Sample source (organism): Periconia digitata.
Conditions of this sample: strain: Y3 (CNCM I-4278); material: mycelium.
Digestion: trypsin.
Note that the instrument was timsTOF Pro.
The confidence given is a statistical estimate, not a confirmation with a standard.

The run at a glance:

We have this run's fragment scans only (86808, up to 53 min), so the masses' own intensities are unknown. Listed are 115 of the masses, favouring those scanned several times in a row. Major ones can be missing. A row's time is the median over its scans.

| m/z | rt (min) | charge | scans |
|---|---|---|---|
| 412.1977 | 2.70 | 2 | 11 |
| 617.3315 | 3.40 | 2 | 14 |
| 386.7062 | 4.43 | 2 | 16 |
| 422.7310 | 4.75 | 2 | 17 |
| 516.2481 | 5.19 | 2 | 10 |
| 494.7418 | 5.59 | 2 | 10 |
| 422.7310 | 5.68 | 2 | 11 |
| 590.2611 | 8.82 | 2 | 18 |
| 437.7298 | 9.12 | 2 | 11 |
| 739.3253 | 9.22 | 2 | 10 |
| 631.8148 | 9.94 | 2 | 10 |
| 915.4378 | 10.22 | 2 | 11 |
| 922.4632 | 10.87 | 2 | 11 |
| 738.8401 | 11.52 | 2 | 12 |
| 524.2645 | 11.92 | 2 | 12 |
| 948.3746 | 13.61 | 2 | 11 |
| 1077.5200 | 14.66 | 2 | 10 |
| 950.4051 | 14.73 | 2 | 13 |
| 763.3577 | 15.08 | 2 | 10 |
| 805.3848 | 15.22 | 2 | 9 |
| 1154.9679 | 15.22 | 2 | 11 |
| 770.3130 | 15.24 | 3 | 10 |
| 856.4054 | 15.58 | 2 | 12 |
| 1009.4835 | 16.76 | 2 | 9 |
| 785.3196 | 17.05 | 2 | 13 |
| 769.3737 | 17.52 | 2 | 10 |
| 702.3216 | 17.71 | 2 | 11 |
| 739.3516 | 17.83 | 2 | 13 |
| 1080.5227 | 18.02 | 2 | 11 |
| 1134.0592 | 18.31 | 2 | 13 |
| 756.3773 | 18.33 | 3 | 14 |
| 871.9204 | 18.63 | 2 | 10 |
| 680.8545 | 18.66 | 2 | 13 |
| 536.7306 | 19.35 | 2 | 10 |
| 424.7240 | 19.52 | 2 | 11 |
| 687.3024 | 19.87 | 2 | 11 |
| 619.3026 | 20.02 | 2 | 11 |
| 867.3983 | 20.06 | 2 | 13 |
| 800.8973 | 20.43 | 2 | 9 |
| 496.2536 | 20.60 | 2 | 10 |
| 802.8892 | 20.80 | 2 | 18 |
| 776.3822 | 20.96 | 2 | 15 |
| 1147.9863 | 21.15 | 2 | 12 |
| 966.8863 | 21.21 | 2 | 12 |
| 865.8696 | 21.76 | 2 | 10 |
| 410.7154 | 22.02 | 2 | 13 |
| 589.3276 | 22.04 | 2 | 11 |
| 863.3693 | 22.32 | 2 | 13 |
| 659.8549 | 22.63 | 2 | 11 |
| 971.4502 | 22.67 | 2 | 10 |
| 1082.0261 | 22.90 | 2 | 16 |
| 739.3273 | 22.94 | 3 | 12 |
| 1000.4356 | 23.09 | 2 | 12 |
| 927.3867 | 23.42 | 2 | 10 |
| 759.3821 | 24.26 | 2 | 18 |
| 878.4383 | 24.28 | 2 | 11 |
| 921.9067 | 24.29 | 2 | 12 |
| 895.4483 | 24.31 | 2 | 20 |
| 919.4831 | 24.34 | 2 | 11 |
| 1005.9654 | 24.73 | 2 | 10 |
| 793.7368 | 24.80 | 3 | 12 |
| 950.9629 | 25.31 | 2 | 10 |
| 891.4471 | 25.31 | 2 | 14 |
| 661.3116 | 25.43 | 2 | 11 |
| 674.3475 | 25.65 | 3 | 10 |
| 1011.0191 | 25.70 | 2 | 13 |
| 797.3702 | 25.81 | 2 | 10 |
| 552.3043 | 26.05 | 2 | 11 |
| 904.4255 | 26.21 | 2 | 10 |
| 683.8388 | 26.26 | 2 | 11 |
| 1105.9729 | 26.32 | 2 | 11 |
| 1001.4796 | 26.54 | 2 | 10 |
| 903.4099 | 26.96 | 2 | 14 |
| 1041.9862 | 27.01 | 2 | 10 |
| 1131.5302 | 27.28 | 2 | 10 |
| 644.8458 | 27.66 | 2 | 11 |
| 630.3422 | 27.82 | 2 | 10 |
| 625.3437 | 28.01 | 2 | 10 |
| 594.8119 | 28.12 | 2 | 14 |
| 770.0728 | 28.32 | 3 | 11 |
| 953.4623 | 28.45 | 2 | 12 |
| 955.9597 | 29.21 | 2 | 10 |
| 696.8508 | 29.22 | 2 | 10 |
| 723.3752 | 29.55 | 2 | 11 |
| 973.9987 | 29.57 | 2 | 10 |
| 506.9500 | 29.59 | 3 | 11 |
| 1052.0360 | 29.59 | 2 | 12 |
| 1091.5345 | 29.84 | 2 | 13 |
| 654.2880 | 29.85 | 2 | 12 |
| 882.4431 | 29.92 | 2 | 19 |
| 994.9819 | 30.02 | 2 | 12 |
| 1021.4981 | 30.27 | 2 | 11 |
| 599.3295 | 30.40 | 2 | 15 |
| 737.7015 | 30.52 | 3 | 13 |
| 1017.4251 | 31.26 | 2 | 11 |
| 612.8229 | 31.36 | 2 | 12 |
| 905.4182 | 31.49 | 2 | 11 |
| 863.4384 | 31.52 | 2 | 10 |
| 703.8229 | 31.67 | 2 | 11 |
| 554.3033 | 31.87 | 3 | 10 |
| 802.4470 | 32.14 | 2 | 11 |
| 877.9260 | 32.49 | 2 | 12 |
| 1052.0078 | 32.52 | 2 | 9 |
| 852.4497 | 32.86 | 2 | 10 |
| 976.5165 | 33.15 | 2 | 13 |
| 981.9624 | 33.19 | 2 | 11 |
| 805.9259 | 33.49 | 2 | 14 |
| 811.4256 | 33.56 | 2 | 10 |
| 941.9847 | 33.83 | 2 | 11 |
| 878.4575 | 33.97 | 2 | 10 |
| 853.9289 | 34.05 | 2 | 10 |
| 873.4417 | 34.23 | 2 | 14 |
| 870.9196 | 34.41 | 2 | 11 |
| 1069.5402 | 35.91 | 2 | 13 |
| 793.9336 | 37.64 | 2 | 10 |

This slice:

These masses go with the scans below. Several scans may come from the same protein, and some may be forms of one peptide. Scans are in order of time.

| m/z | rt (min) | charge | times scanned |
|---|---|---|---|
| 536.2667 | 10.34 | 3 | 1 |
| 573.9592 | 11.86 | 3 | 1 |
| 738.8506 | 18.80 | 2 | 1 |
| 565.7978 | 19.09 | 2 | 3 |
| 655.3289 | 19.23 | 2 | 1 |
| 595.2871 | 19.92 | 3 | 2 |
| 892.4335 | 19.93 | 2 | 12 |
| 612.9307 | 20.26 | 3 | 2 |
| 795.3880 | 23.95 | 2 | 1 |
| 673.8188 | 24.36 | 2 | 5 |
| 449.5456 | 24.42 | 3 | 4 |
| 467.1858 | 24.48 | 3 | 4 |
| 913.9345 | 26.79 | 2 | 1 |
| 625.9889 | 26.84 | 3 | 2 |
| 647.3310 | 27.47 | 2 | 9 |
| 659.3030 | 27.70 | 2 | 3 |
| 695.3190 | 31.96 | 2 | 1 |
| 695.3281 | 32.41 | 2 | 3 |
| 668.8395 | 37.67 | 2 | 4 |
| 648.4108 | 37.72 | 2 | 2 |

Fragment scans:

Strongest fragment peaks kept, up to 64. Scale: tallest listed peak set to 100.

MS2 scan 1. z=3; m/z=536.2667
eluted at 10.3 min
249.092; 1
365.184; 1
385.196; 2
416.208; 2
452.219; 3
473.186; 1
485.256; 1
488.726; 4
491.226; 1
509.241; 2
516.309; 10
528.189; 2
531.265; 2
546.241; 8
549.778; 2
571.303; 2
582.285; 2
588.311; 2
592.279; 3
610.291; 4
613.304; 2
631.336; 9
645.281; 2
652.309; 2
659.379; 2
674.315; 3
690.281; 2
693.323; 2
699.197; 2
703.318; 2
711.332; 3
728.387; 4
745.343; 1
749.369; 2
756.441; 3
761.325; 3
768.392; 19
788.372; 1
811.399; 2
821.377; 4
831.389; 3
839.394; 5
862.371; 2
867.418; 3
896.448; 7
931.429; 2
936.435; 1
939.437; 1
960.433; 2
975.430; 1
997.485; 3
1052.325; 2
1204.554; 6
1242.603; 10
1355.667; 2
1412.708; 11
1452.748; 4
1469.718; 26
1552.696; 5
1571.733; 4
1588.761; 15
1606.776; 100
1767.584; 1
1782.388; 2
Rank 1: HGGLSGTTQHDLVER
Confidence in the match: 0.99
Other contenders: none close
Identified fragments:
- y4, 516.309
- y5, 631.336
- y6, 768.392
- y7, 896.448
- y8, 997.485
- y9 2+, 549.778
- y11, 1242.603
- y12, 1355.667
- y13, 1412.708
- y14, 1469.718
- b4, 365.184
- b5, 452.219
- b6, 509.241
- b7, 610.291
- b8, 711.332
- b9, 839.394
- b10 2+, 488.726
- b11 2+, 546.241
- b12, 1204.554
- b13 2+, 652.309
- b6-H2O, 491.226
- b7-H2O, 592.279
- b8-H2O, 693.323
- b9-H2O, 821.377
- a9, 811.399
- precursor, 1606.776

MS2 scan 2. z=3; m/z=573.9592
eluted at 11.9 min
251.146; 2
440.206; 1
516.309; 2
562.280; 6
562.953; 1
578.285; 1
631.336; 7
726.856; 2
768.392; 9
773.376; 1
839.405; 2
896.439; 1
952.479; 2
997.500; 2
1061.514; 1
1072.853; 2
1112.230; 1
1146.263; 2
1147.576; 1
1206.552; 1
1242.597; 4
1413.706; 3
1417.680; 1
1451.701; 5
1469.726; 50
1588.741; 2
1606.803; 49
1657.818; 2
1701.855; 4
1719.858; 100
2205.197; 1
Relative to scan 1, this peptide measures about 113.08 Da heavier. Shared peaks include scan 1's y4, y5, y6, y7, y8, y11 and y14. Moved by the same mass: scan 1's b9 to 952.479 (b10 here).
Rank 1: IHGGLSGTTQHDLVER
Confidence in the match: 0.99
Other contenders: none close
Identified fragments:
- y4, 516.309
- y5, 631.336
- y6, 768.392
- y7, 896.439
- y8, 997.500
- y10 2+, 578.285
- y11, 1242.597
- y14, 1469.726
- y15, 1606.803
- b2, 251.146
- b10, 952.479
- b15 2+, 773.376
- y14-H2O, 1451.701
- y14-NH3 2+, 726.856
- precursor, 1719.858

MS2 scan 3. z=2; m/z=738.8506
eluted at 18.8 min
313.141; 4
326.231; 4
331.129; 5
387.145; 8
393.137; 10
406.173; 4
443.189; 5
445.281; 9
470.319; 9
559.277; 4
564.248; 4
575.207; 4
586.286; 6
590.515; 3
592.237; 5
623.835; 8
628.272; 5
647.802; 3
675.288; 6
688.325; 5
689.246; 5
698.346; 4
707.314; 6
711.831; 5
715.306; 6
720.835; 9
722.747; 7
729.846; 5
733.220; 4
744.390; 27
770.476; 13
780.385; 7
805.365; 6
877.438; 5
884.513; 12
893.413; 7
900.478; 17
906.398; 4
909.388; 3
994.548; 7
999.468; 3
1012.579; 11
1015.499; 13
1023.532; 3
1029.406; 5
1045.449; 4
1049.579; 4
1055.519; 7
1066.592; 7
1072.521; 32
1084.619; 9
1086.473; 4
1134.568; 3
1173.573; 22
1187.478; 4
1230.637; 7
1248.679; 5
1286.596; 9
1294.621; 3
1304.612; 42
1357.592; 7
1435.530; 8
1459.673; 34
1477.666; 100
Rank 1: TAMTGDGVNDAPSLK
Confidence in the match: 0.99
Other contenders: none close
Identified fragments:
- y7, 744.390
- y9, 900.478
- y10, 1015.499
- y11, 1072.521
- y12, 1173.573
- y13, 1304.612
- y14 2+, 688.325
- y11-NH3, 1055.519
- y13-H2O, 1286.596
- b8-H2O, 715.306
- precursor-H2O 2+, 729.846

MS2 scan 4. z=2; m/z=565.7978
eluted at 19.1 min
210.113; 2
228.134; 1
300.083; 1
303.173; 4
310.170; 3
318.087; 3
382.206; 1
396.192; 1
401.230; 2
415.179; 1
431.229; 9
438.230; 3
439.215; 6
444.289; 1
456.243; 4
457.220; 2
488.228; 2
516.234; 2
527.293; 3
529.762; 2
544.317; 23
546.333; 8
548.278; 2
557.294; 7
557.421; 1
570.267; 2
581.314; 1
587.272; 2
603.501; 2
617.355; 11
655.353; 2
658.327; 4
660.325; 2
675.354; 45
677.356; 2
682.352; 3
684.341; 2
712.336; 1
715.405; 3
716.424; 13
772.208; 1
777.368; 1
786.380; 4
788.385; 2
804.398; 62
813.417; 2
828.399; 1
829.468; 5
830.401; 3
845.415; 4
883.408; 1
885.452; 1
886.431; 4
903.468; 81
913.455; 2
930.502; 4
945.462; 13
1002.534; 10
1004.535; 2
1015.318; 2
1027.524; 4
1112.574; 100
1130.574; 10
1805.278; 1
Rank 1: QVVEMLQQR
Confidence in the match: 0.99
Other contenders: none close
Identified fragments:
- y2, 303.173
- y3, 431.229
- y4, 544.317
- y5, 675.354
- y6, 804.398
- y7, 903.468
- y8, 1002.534
- b2, 228.134
- b4, 456.243
- y4-NH3, 527.293
- y5-NH3, 658.327
- y6-H2O, 786.380
- y7-H2O, 885.452
- y7-NH3, 886.431
- b3-NH3, 310.170
- b4-H2O, 438.230
- b4-NH3, 439.215
- b6-H2O, 682.352
- precursor-NH3 2+, 557.294

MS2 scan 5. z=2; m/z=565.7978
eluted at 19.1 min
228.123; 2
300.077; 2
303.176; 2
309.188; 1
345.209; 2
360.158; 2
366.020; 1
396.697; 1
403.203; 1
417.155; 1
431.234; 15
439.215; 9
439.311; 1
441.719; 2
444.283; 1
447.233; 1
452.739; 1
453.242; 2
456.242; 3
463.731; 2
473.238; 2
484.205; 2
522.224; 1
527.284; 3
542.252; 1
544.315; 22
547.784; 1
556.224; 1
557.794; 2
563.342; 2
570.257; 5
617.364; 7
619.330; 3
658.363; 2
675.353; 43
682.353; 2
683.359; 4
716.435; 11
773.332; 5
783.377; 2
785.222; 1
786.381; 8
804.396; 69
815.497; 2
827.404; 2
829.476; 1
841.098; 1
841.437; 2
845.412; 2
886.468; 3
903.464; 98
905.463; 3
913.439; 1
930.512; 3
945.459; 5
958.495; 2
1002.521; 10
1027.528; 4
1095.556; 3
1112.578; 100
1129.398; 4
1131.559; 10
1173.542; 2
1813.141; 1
Same precursor as scan 4 and at about the same time. Shared peaks include scan 4's b4, y2, y3, y4, y5, y6, y7 and y8.
Rank 1: QVVEMLQQR
Confidence in the match: 0.99
Other contenders: none close
Identified fragments:
- y2, 303.176
- y3, 431.234
- y4, 544.315
- y5, 675.353
- y6, 804.396
- y7, 903.464
- y8, 1002.521
- b4, 456.242
- y4-NH3, 527.284
- y6-H2O, 786.381
- b3-H2O, 309.188
- b4-NH3, 439.215
- b5-NH3, 570.257
- b6-H2O, 682.353
- int VEM, 360.158
- int VEML, 473.238

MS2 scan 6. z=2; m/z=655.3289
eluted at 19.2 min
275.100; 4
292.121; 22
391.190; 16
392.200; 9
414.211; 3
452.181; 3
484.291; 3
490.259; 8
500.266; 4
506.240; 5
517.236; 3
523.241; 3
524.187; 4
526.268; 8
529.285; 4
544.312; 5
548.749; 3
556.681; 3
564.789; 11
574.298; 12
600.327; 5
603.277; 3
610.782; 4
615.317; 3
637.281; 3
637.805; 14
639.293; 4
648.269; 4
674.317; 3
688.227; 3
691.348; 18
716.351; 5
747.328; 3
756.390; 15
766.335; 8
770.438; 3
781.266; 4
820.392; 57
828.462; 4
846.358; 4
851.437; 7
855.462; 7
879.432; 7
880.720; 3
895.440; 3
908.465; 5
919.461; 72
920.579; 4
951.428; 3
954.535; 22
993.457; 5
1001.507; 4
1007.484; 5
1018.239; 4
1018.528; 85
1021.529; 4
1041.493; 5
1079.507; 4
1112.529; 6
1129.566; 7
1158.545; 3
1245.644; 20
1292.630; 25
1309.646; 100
Rank 1: YQVVEM(+15.99)LQQR
Confidence in the match: 0.99
Other contenders: none close
Identified fragments:
- y4, 544.312
- y5, 691.348
- y6, 820.392
- y7, 919.461
- y8, 1018.528
- b2, 292.121
- b3, 391.190
- b4, 490.259
- b6, 766.335
- b7, 879.432
- b8, 1007.484
- y3-NH3, 414.211
- y5-NH3, 674.317
- y6-CH4SO, 756.390
- y7-CH4SO, 855.462
- y8-NH3, 1001.507
- y9-NH3, 1129.566
- y9-H2O 2+, 564.789
- b2-NH3, 275.100
- precursor, 1309.646
- int M(+15.99)LQQ, 517.236

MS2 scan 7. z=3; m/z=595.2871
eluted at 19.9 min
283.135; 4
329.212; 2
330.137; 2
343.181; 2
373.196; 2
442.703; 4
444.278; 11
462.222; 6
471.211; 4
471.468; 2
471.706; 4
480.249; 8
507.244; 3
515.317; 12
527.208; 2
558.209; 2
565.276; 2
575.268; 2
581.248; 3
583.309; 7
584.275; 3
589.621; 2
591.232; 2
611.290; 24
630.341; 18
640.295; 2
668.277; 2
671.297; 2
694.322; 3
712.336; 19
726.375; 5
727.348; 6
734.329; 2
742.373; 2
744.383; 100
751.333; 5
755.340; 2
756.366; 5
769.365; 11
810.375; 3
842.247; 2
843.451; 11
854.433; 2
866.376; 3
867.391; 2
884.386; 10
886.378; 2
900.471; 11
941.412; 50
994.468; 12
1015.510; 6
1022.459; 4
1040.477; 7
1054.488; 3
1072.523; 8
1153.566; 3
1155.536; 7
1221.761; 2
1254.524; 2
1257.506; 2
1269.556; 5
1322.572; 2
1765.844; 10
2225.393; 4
Against scan 3, this peptide measures about 307.15 Da heavier. The peaks in common include that scan's y7, y9, y10 and y11.
Rank 1: GHLTAMTGDGVNDAPSLK
Confidence in the match: 0.99
Other contenders: none close
Identified fragments:
- y4, 444.278
- y5, 515.317
- y6, 630.341
- y7, 744.383
- y8, 843.451
- y9, 900.471
- y10, 1015.510
- y11, 1072.523
- b5, 480.249
- b6, 611.290
- b7, 712.336
- b8, 769.365
- b9, 884.386
- b9 2+, 442.703
- b10, 941.412
- b10 2+, 471.211
- b11, 1040.477
- b13, 1269.556
- y3-H2O, 329.212
- y7-H2O, 726.375
- y7-NH3, 727.348
- y12-H2O, 1155.536
- b7-H2O, 694.322
- b9-H2O, 866.376
- b11-H2O, 1022.459
- b14-H2O, 1322.572
- b17-H2O 2+, 810.375
- precursor-NH3 3+, 589.621

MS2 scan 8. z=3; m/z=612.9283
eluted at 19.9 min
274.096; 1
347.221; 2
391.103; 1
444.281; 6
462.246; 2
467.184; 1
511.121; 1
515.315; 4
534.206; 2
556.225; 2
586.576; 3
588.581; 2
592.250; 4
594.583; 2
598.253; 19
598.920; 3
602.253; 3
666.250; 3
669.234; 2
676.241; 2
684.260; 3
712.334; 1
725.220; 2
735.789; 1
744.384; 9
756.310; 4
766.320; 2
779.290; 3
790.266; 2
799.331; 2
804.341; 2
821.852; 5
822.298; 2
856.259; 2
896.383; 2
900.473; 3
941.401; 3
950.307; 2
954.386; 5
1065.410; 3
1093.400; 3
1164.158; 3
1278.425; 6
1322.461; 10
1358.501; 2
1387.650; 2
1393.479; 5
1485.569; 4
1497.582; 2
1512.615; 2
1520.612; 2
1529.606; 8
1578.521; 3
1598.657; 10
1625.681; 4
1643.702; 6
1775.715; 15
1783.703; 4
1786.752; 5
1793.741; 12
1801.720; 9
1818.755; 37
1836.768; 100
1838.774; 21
Rank 1: GHLTAMTGDGVNDAPSLK, carrying an iron(III) ion in place of three protons (+52.911 Da) at an undetermined site
Confidence in the match: 0.40
Other contenders: none close
Identified fragments:
- y4, 444.281
- y5, 515.315
- y7, 744.384
- y9, 900.473
- y15, 1529.606
- y16 2+, 821.852
- b7, 712.334
- b11, 1093.400
- b13, 1322.461
- b14, 1393.479
- y15-H2O 2+, 756.310
- y16-NH3, 1625.681
- b5-H2O, 462.246
- precursor, 1836.768

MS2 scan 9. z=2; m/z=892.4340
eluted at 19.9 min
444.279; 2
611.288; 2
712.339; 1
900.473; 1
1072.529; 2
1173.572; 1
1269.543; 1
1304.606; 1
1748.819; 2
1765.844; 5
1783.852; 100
The same neutral mass as scan 7, in a different charge state and at about the same time. The peaks in common include scan 7's b6, b7, b13, y4, y9 and y11.
Rank 1: GHLTAMTGDGVNDAPSLK
Confidence in the match: 0.90
Other contenders: none close
Identified fragments:
- y4, 444.279
- y9, 900.473
- y11, 1072.529
- y12, 1173.572
- y13, 1304.606
- b6, 611.288
- b7, 712.339
- b13, 1269.543
- precursor, 1783.852

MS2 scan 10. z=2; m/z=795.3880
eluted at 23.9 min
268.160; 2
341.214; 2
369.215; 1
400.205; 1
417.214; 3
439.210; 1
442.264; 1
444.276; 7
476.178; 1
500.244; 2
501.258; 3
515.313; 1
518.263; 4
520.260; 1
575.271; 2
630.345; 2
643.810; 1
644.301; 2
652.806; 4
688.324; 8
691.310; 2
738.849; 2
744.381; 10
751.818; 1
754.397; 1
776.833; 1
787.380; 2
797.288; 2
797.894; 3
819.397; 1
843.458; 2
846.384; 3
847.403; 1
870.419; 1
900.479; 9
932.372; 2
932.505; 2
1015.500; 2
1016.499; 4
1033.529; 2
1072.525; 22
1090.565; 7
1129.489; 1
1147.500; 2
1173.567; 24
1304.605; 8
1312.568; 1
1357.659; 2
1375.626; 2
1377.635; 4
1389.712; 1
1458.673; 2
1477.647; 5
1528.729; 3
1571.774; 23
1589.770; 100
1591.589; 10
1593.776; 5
Against scan 3, the neutral mass is about 113.07 Da heavier. Shared peaks include that scan's y7, y9, y10, y11, y12, y13 and y14 2+.
Rank 1: LTAMTGDGVNDAPSLK
Confidence in the match: 0.99
Other contenders: none close
Identified fragments:
- y4, 444.276
- y5, 515.313
- y6, 630.345
- y7, 744.381
- y8, 843.458
- y9, 900.479
- y10, 1015.500
- y11, 1072.525
- y12, 1173.567
- y13, 1304.605
- y13 2+, 652.806
- y14, 1375.626
- y14 2+, 688.324
- y15 2+, 738.849
- b4, 417.214
- b5, 518.263
- b6, 575.271
- b9, 846.384
- y13-H2O 2+, 643.810
- y13-NH3 2+, 644.301
- y14-H2O, 1357.659
- y15-H2O, 1458.673
- b3-H2O, 268.160
- b5-H2O, 500.244
- b12-NH3, 1129.489
- b14-H2O, 1312.568
- precursor, 1589.770

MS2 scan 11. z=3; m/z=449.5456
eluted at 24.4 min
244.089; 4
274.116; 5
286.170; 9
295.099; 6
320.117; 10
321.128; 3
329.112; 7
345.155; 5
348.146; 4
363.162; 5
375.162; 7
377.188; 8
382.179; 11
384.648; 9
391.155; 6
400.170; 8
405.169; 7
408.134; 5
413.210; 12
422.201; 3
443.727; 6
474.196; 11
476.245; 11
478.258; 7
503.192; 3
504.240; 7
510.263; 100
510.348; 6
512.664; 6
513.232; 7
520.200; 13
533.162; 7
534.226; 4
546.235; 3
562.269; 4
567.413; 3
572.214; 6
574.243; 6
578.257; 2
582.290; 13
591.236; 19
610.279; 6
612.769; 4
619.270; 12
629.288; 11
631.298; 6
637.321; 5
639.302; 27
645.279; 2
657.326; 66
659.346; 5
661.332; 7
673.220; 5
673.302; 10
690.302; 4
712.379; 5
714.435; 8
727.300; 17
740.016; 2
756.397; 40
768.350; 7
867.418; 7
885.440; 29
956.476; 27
Rank 1: ADGFAEVFPEHK
Confidence in the match: 0.99
Other contenders: none close
Identified fragments:
- y3, 413.210
- y4, 510.263
- y5, 657.326
- y6, 756.397
- y7, 885.440
- y8, 956.476
- b3, 244.089
- b4, 391.155
- b6, 591.236
- b7, 690.302
- y7-H2O, 867.418
- y11-H2O 2+, 629.288
- a4, 363.162

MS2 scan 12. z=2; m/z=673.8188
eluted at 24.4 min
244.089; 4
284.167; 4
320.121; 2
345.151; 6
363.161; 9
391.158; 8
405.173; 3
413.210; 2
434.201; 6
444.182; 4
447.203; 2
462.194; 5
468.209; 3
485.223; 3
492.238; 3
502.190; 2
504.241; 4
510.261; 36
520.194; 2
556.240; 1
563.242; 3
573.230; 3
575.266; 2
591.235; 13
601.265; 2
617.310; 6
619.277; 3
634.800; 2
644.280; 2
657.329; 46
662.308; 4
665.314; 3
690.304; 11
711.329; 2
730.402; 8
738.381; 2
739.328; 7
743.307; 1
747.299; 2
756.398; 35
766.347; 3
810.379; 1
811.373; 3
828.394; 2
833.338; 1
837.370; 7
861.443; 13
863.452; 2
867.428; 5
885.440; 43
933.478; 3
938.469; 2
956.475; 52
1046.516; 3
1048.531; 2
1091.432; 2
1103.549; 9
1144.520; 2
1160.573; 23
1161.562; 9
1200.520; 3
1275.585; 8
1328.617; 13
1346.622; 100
The same neutral mass as scan 11, in a different charge state and at about the same time. The peaks in common include scan 11's b6, b7, y3, y4, y5, y6, y7 and y8.
Rank 1: ADGFAEVFPEHK
Confidence in the match: 0.99
Other contenders: none close
Identified fragments:
- y2, 284.167
- y3, 413.210
- y4, 510.261
- y5, 657.329
- y6, 756.398
- y7, 885.440
- y8, 956.475
- y9, 1103.549
- y10, 1160.573
- y11, 1275.585
- b3, 244.089
- b4, 391.158
- b5, 462.194
- b6, 591.235
- b7, 690.304
- b8, 837.370
- b11, 1200.520
- y6-H2O, 738.381
- y7-H2O, 867.428
- y8-H2O, 938.469
- b5-H2O, 444.182
- b6-H2O, 573.230
- a4, 363.161
- a5, 434.201
- a6, 563.242
- a7, 662.308
- precursor, 1346.622
- int DGF, 320.121
- int GFAE, 405.173

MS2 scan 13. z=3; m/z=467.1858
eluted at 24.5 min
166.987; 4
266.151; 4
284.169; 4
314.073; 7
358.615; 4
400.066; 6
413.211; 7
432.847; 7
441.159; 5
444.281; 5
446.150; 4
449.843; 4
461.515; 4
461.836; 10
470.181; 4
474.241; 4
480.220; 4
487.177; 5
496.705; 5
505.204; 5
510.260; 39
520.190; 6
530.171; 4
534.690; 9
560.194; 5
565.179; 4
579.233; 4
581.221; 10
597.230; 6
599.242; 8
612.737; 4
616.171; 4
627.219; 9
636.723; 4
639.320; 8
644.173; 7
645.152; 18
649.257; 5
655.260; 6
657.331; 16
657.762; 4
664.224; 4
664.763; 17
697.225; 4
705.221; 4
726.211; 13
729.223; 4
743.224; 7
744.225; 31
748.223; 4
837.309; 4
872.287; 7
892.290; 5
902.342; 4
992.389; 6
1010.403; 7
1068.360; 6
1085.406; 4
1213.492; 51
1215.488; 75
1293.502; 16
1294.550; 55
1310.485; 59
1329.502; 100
Compared with scan 12, the neutral mass is about 52.91 Da heavier. The peaks in common include that scan's y2, y3, y4 and y5. Moved by the same mass: that scan's b7 to 743.224, y10 to 1213.492.
Rank 1: ADGFAEVFPEHK, carrying an iron(III) ion in place of three protons (+52.911 Da) at an undetermined site
Confidence in the match: 0.90
Other contenders: none close
Identified fragments:
- y2, 284.169
- y3, 413.211
- y4, 510.260
- y5, 657.331
- y8 2+, 505.204
- y10, 1213.492
- y11 2+, 664.763
- b7, 743.224
- b11 2+, 627.219
- y5-H2O, 639.320
- y11-H2O, 1310.485
- b8-H2O, 872.287
- precursor-NH3 3+, 461.515

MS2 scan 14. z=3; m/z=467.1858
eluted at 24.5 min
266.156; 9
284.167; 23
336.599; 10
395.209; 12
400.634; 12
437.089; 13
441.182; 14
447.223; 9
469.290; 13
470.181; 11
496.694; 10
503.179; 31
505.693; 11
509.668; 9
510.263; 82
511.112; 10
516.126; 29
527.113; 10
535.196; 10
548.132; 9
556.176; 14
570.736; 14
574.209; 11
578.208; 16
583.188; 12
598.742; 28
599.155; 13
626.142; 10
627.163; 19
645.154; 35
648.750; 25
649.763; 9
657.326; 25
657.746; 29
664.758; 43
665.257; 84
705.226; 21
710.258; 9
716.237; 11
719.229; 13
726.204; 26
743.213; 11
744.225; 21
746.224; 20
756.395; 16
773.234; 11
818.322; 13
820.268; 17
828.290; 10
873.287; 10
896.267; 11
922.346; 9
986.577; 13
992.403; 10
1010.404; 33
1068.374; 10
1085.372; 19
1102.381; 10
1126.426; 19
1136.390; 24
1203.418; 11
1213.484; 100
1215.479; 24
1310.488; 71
The same precursor as scan 13 and at about the same time. Shared peaks include scan 13's b7, y2, y4, y5, y10 and y11 2+.
Rank 1: ADGFAEVFPEHK and an iron(III) ion in place of three protons (+52.911 Da), position not fixed by the fragments
Confidence in the match: 0.90
Other contenders: none close
Identified fragments:
- y2, 284.167
- y4, 510.263
- y5, 657.326
- y6, 756.395
- y10, 1213.484
- y11 2+, 664.758
- b7, 743.213
- y2-H2O, 266.156
- y3-H2O, 395.209
- y8-NH3 2+, 496.694
- y10-NH3 2+, 598.742
- y11-H2O, 1310.488
- b6-H2O, 626.142

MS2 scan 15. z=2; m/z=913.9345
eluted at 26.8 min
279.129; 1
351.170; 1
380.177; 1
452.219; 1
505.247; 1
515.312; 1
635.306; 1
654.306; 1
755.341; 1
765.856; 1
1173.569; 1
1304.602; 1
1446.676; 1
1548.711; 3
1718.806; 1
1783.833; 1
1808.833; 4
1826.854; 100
Rank 1: (+43.01)-GHLTAMTGDGVNDAPSLK
Confidence in the match: 0.35
Other contenders: none close
Identified fragments:
- y5, 515.312
- y12, 1173.569
- y13, 1304.602
- b3, 351.170
- b4, 452.219
- b7, 755.341
- b5-H2O, 505.247
- precursor, 1826.854

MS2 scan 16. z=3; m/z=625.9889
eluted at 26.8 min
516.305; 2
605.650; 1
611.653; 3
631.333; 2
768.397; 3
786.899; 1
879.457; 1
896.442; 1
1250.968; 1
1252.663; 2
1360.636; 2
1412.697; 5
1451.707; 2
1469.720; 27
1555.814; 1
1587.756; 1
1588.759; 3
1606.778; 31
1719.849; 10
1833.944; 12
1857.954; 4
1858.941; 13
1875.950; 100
Against scan 2, the neutral mass is about 156.09 Da heavier. Recurring here: scan 2's y4, y5, y6, y7, y14 and y15.
Rank 1: (+43.01)-LIHGGLSGTTQHDLVER
Confidence in the match: 0.85
Other contenders: none close
Identified fragments:
- y4, 516.305
- y5, 631.333
- y6, 768.397
- y7, 896.442
- y13, 1412.697
- y14, 1469.720
- y15, 1606.778
- y16, 1719.849
- b9, 879.457
- b13, 1360.636
- b15 2+, 786.899
- y14-H2O, 1451.707
- y15-H2O, 1588.759
- precursor, 1875.950

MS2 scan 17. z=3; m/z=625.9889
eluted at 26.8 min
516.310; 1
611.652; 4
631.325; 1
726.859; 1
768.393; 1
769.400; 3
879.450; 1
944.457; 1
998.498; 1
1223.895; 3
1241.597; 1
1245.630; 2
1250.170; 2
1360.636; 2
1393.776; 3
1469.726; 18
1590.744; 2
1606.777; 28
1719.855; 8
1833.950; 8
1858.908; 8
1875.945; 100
Rank 1: (+43.01)-LIHGGLSGTTQHDLVER
Confidence in the match: 0.35
Other contenders: none close
Identified fragments:
- y4, 516.310
- y5, 631.325
- y6, 768.393
- y14, 1469.726
- y15, 1606.777
- y16, 1719.855
- b9, 879.450
- b12, 1245.630
- b13, 1360.636
- y14-NH3 2+, 726.859
- precursor, 1875.945

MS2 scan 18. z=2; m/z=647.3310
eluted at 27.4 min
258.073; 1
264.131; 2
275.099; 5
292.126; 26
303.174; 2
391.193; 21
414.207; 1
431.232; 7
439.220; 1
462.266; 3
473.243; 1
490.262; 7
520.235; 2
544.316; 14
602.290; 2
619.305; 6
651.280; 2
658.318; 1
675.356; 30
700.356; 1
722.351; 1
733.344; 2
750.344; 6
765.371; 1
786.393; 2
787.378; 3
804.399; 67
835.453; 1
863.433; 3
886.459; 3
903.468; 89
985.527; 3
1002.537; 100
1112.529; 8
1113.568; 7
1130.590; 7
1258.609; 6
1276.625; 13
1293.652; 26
Relative to scan 6, the neutral mass is about 16.00 Da lighter. Shared peaks include scan 6's b2, b3, b4 and y4. Moved by the same mass: scan 6's b6 to 750.344, b7 to 863.433, y5 to 675.356, y6 to 804.399, y7 to 903.468.
Rank 1: YQVVEMLQQR
Confidence in the match: 0.99
Other contenders: none close
Identified fragments:
- y2, 303.174
- y3, 431.232
- y4, 544.316
- y5, 675.356
- y6, 804.399
- y7, 903.468
- y8, 1002.537
- y9, 1130.590
- b2, 292.126
- b3, 391.193
- b4, 490.262
- b5, 619.305
- b6, 750.344
- b7, 863.433
- y3-NH3, 414.207
- y6-H2O, 786.393
- y6-NH3, 787.378
- y9-NH3, 1113.568
- b2-NH3, 275.099
- b4-NH3, 473.243
- a2, 264.131
- a4, 462.266
- a6, 722.351
- precursor, 1293.652

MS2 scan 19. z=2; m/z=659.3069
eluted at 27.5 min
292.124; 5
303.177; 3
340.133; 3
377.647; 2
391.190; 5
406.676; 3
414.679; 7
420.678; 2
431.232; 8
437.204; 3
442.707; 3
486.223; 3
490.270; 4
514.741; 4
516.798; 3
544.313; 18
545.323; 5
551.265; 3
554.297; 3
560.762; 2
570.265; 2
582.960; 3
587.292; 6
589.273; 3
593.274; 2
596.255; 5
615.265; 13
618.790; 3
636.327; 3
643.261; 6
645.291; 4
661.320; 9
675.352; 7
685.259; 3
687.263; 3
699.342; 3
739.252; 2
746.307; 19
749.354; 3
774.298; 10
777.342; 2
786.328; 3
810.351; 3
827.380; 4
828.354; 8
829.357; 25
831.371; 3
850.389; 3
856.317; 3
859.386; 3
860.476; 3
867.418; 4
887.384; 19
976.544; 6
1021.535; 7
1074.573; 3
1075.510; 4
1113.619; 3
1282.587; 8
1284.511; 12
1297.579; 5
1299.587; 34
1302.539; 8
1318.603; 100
Against scan 18, this peptide measures about 23.95 Da heavier. The peaks in common include that scan's b2, b3, y2, y3, y4 and y5. Moved by the same mass: scan 18's b5 to 643.261, b6 to 774.298, b7 to 887.384, y6 to 828.354.
Rank 1: YQVVEMLQQR with an aluminium ion in place of three protons (+23.958 Da) (unlocalised)
Confidence in the match: 0.90
Other contenders: none close
Identified fragments:
- y2, 303.177
- y3, 431.232
- y4, 544.313
- y5, 675.352
- y6, 828.354
- y6 2+, 414.679
- b2, 292.124
- b3, 391.190
- b5, 643.261
- b6, 774.298
- b7, 887.384
- y6-H2O, 810.351
- a5, 615.265
- a6, 746.307
- a7, 859.386

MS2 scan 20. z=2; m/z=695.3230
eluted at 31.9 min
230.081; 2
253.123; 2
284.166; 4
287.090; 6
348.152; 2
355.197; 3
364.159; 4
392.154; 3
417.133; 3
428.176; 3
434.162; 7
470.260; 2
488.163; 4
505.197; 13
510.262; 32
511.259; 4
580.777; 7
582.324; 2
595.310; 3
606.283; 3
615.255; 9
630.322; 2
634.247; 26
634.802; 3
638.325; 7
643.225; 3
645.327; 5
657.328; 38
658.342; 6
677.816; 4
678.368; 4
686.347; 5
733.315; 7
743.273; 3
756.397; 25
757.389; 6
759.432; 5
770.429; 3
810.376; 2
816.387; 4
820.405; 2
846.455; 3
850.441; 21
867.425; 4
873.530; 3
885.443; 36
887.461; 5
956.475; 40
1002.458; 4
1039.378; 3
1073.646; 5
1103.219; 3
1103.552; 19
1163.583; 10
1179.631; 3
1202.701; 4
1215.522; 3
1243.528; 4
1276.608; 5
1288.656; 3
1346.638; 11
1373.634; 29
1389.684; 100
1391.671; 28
Compared with scan 12, the neutral mass is about 43.01 Da heavier. Shared peaks include scan 12's y2, y4, y5, y6, y7, y8 and y9. Moved by the same mass: scan 12's b4 to 434.162, b5 to 505.197, b6 to 634.247, b7 to 733.315, b11 to 1243.528.
Rank 1: (+43.01)-ADGFAEVFPEHK
Confidence in the match: 0.85
Other contenders: none close
Identified fragments:
- y2, 284.166
- y4, 510.262
- y5, 657.328
- y6, 756.397
- y7, 885.443
- y8, 956.475
- y9, 1103.552
- y10 2+, 580.777
- b2, 230.081
- b4, 434.162
- b5, 505.197
- b6, 634.247
- b7, 733.315
- b11, 1243.528
- y7-H2O, 867.425
- int FAE, 348.152
- int PEH, 364.159

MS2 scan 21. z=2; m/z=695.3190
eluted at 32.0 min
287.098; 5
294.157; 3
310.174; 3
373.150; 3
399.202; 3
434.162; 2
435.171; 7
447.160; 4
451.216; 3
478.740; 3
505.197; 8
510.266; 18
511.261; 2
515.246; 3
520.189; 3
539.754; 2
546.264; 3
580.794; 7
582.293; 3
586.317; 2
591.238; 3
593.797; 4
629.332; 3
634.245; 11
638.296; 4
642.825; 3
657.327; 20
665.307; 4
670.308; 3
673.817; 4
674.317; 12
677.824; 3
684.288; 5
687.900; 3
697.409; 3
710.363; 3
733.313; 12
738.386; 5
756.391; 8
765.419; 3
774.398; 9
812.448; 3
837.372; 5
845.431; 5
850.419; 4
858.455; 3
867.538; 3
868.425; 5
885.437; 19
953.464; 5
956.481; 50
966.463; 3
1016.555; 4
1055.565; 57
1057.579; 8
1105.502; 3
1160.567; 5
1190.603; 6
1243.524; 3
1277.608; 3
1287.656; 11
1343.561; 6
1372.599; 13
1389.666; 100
Same precursor as scan 20 and at about the same time. Shared peaks include that scan's b6, b7, b11, y4, y5, y6, y7 and y8.
Rank 1: (+43.01)-ADGFAEVFPEHK
Confidence in the match: 0.85
Other contenders: none close
Identified fragments:
- y4, 510.266
- y5, 657.327
- y6, 756.391
- y7, 885.437
- y8, 956.481
- y8 2+, 478.740
- y10, 1160.567
- y10 2+, 580.794
- y11 2+, 638.296
- b3, 287.098
- b4, 434.162
- b5, 505.197
- b6, 634.245
- b7, 733.313
- b11, 1243.524
- y6-H2O, 738.386
- y7-NH3, 868.425

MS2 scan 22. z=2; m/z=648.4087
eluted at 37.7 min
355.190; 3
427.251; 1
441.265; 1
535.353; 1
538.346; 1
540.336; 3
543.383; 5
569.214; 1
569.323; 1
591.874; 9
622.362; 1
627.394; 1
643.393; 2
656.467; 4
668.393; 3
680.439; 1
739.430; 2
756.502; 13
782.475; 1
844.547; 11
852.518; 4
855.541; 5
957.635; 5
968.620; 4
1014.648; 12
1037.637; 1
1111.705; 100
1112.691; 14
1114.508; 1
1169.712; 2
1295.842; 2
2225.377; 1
Rank 1: LAPGLSTIVLAIK
Confidence in the match: 0.99
Other contenders: none close
Identified fragments:
- y5, 543.383
- y6, 656.467
- y8, 844.547
- y9, 957.635
- y10, 1014.648
- y11, 1111.705
- y12 2+, 591.874
- b9, 852.518
- b7-H2O, 622.362
- int PGLSTI, 569.323

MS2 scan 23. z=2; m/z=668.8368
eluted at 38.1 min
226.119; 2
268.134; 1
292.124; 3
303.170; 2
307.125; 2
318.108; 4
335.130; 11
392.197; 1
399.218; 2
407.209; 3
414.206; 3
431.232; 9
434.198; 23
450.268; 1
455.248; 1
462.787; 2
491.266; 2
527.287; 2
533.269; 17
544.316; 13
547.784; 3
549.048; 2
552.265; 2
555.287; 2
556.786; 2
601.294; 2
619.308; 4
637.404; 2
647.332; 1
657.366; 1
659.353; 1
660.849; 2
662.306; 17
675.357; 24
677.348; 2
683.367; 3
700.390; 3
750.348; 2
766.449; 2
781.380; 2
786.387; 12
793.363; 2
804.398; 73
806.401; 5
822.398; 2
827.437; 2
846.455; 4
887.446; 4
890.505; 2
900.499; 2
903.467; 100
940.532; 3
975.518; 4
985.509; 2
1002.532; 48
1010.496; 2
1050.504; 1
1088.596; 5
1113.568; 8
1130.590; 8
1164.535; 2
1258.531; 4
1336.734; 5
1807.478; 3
Against scan 18, this peptide measures about 43.01 Da heavier. Shared peaks include that scan's y2, y3, y4, y5, y6, y7, y8 and y9. Moved by the same mass: that scan's b2 to 335.130, b3 to 434.198, b4 to 533.269, b5 to 662.306.
Rank 1: (+43.01)-YQVVEMLQQR
Confidence in the match: 0.90
Other contenders: none close
Identified fragments:
- y2, 303.170
- y3, 431.232
- y4, 544.316
- y5, 675.357
- y6, 804.398
- y7, 903.467
- y8, 1002.532
- y9, 1130.590
- b2, 335.130
- b3, 434.198
- b4, 533.269
- b5, 662.306
- y3-NH3, 414.206
- y4-NH3, 527.287
- y6-H2O, 786.387
- y8-NH3, 985.509
- y9-NH3, 1113.568
- y9-H2O 2+, 556.786
- b2-NH3, 318.108

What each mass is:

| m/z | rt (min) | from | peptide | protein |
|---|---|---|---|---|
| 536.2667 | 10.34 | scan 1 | HGGLSGTTQHDLVER | Plasma membrane ATPase (A0A9W4U9B9) |
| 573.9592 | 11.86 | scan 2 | IHGGLSGTTQHDLVER | Plasma membrane ATPase (A0A9W4U9B9) |
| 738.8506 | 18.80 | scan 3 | TAMTGDGVNDAPSLK | Plasma membrane ATPase (A0A9W4U9B9) |
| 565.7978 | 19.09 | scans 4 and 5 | QVVEMLQQR | Plasma membrane ATPase (A0A9W4U9B9) |
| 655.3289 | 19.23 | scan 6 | YQVVEM(+15.99)LQQR | Plasma membrane ATPase (A0A9W4U9B9) |
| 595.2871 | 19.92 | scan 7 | GHLTAMTGDGVNDAPSLK | Plasma membrane ATPase (A0A9W4U9B9) |
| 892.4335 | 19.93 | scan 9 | GHLTAMTGDGVNDAPSLK | Plasma membrane ATPase (A0A9W4U9B9) |
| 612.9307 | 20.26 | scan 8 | GHLTAMTGDGVNDAPSLK + an iron(III) ion in place of three protons (+52.911 Da) (site open) (only a guess) | Plasma membrane ATPase (A0A9W4U9B9), if the peptide is right |
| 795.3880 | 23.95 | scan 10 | LTAMTGDGVNDAPSLK | Plasma membrane ATPase (A0A9W4U9B9) |
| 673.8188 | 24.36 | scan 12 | ADGFAEVFPEHK | Plasma membrane ATPase (A0A9W4U9B9) |
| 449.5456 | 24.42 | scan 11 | ADGFAEVFPEHK | Plasma membrane ATPase (A0A9W4U9B9) |
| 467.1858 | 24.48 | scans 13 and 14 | ADGFAEVFPEHK, carrying an iron(III) ion in place of three protons (+52.911 Da) at an undetermined site | Plasma membrane ATPase (A0A9W4U9B9) |
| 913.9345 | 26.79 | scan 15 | (+43.01)-GHLTAMTGDGVNDAPSLK (only a guess) | Plasma membrane ATPase (A0A9W4U9B9), if the peptide is right |
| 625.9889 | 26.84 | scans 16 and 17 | (+43.01)-LIHGGLSGTTQHDLVER | Plasma membrane ATPase (A0A9W4U9B9) |
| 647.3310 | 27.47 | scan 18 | YQVVEMLQQR | Plasma membrane ATPase (A0A9W4U9B9) |
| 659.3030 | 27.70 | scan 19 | YQVVEMLQQR plus an aluminium ion in place of three protons (+23.958 Da), site not determined | Plasma membrane ATPase (A0A9W4U9B9) |
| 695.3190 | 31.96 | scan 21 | (+43.01)-ADGFAEVFPEHK | Plasma membrane ATPase (A0A9W4U9B9) |
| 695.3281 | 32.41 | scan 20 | (+43.01)-ADGFAEVFPEHK | Plasma membrane ATPase (A0A9W4U9B9) |
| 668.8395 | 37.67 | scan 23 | (+43.01)-YQVVEMLQQR | Plasma membrane ATPase (A0A9W4U9B9) |
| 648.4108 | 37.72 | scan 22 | LAPGLSTIVLAIK | Plasma membrane ATPase (A0A9W4U9B9) |

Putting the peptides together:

- Scans 1, 2, 3, 4, 5, 6, 7, 9, 10, 11, 12, 13, 14, 16, 18, 19, 20, 21, 22 and 23: 10 peptides of Plasma membrane ATPase (PDIGIT_LOCUS4221, A0A9W4U9B9). These scans cover residues 639-695 and 719-731 of its 998 residues. Scans 8, 15 and 17 may belong here too.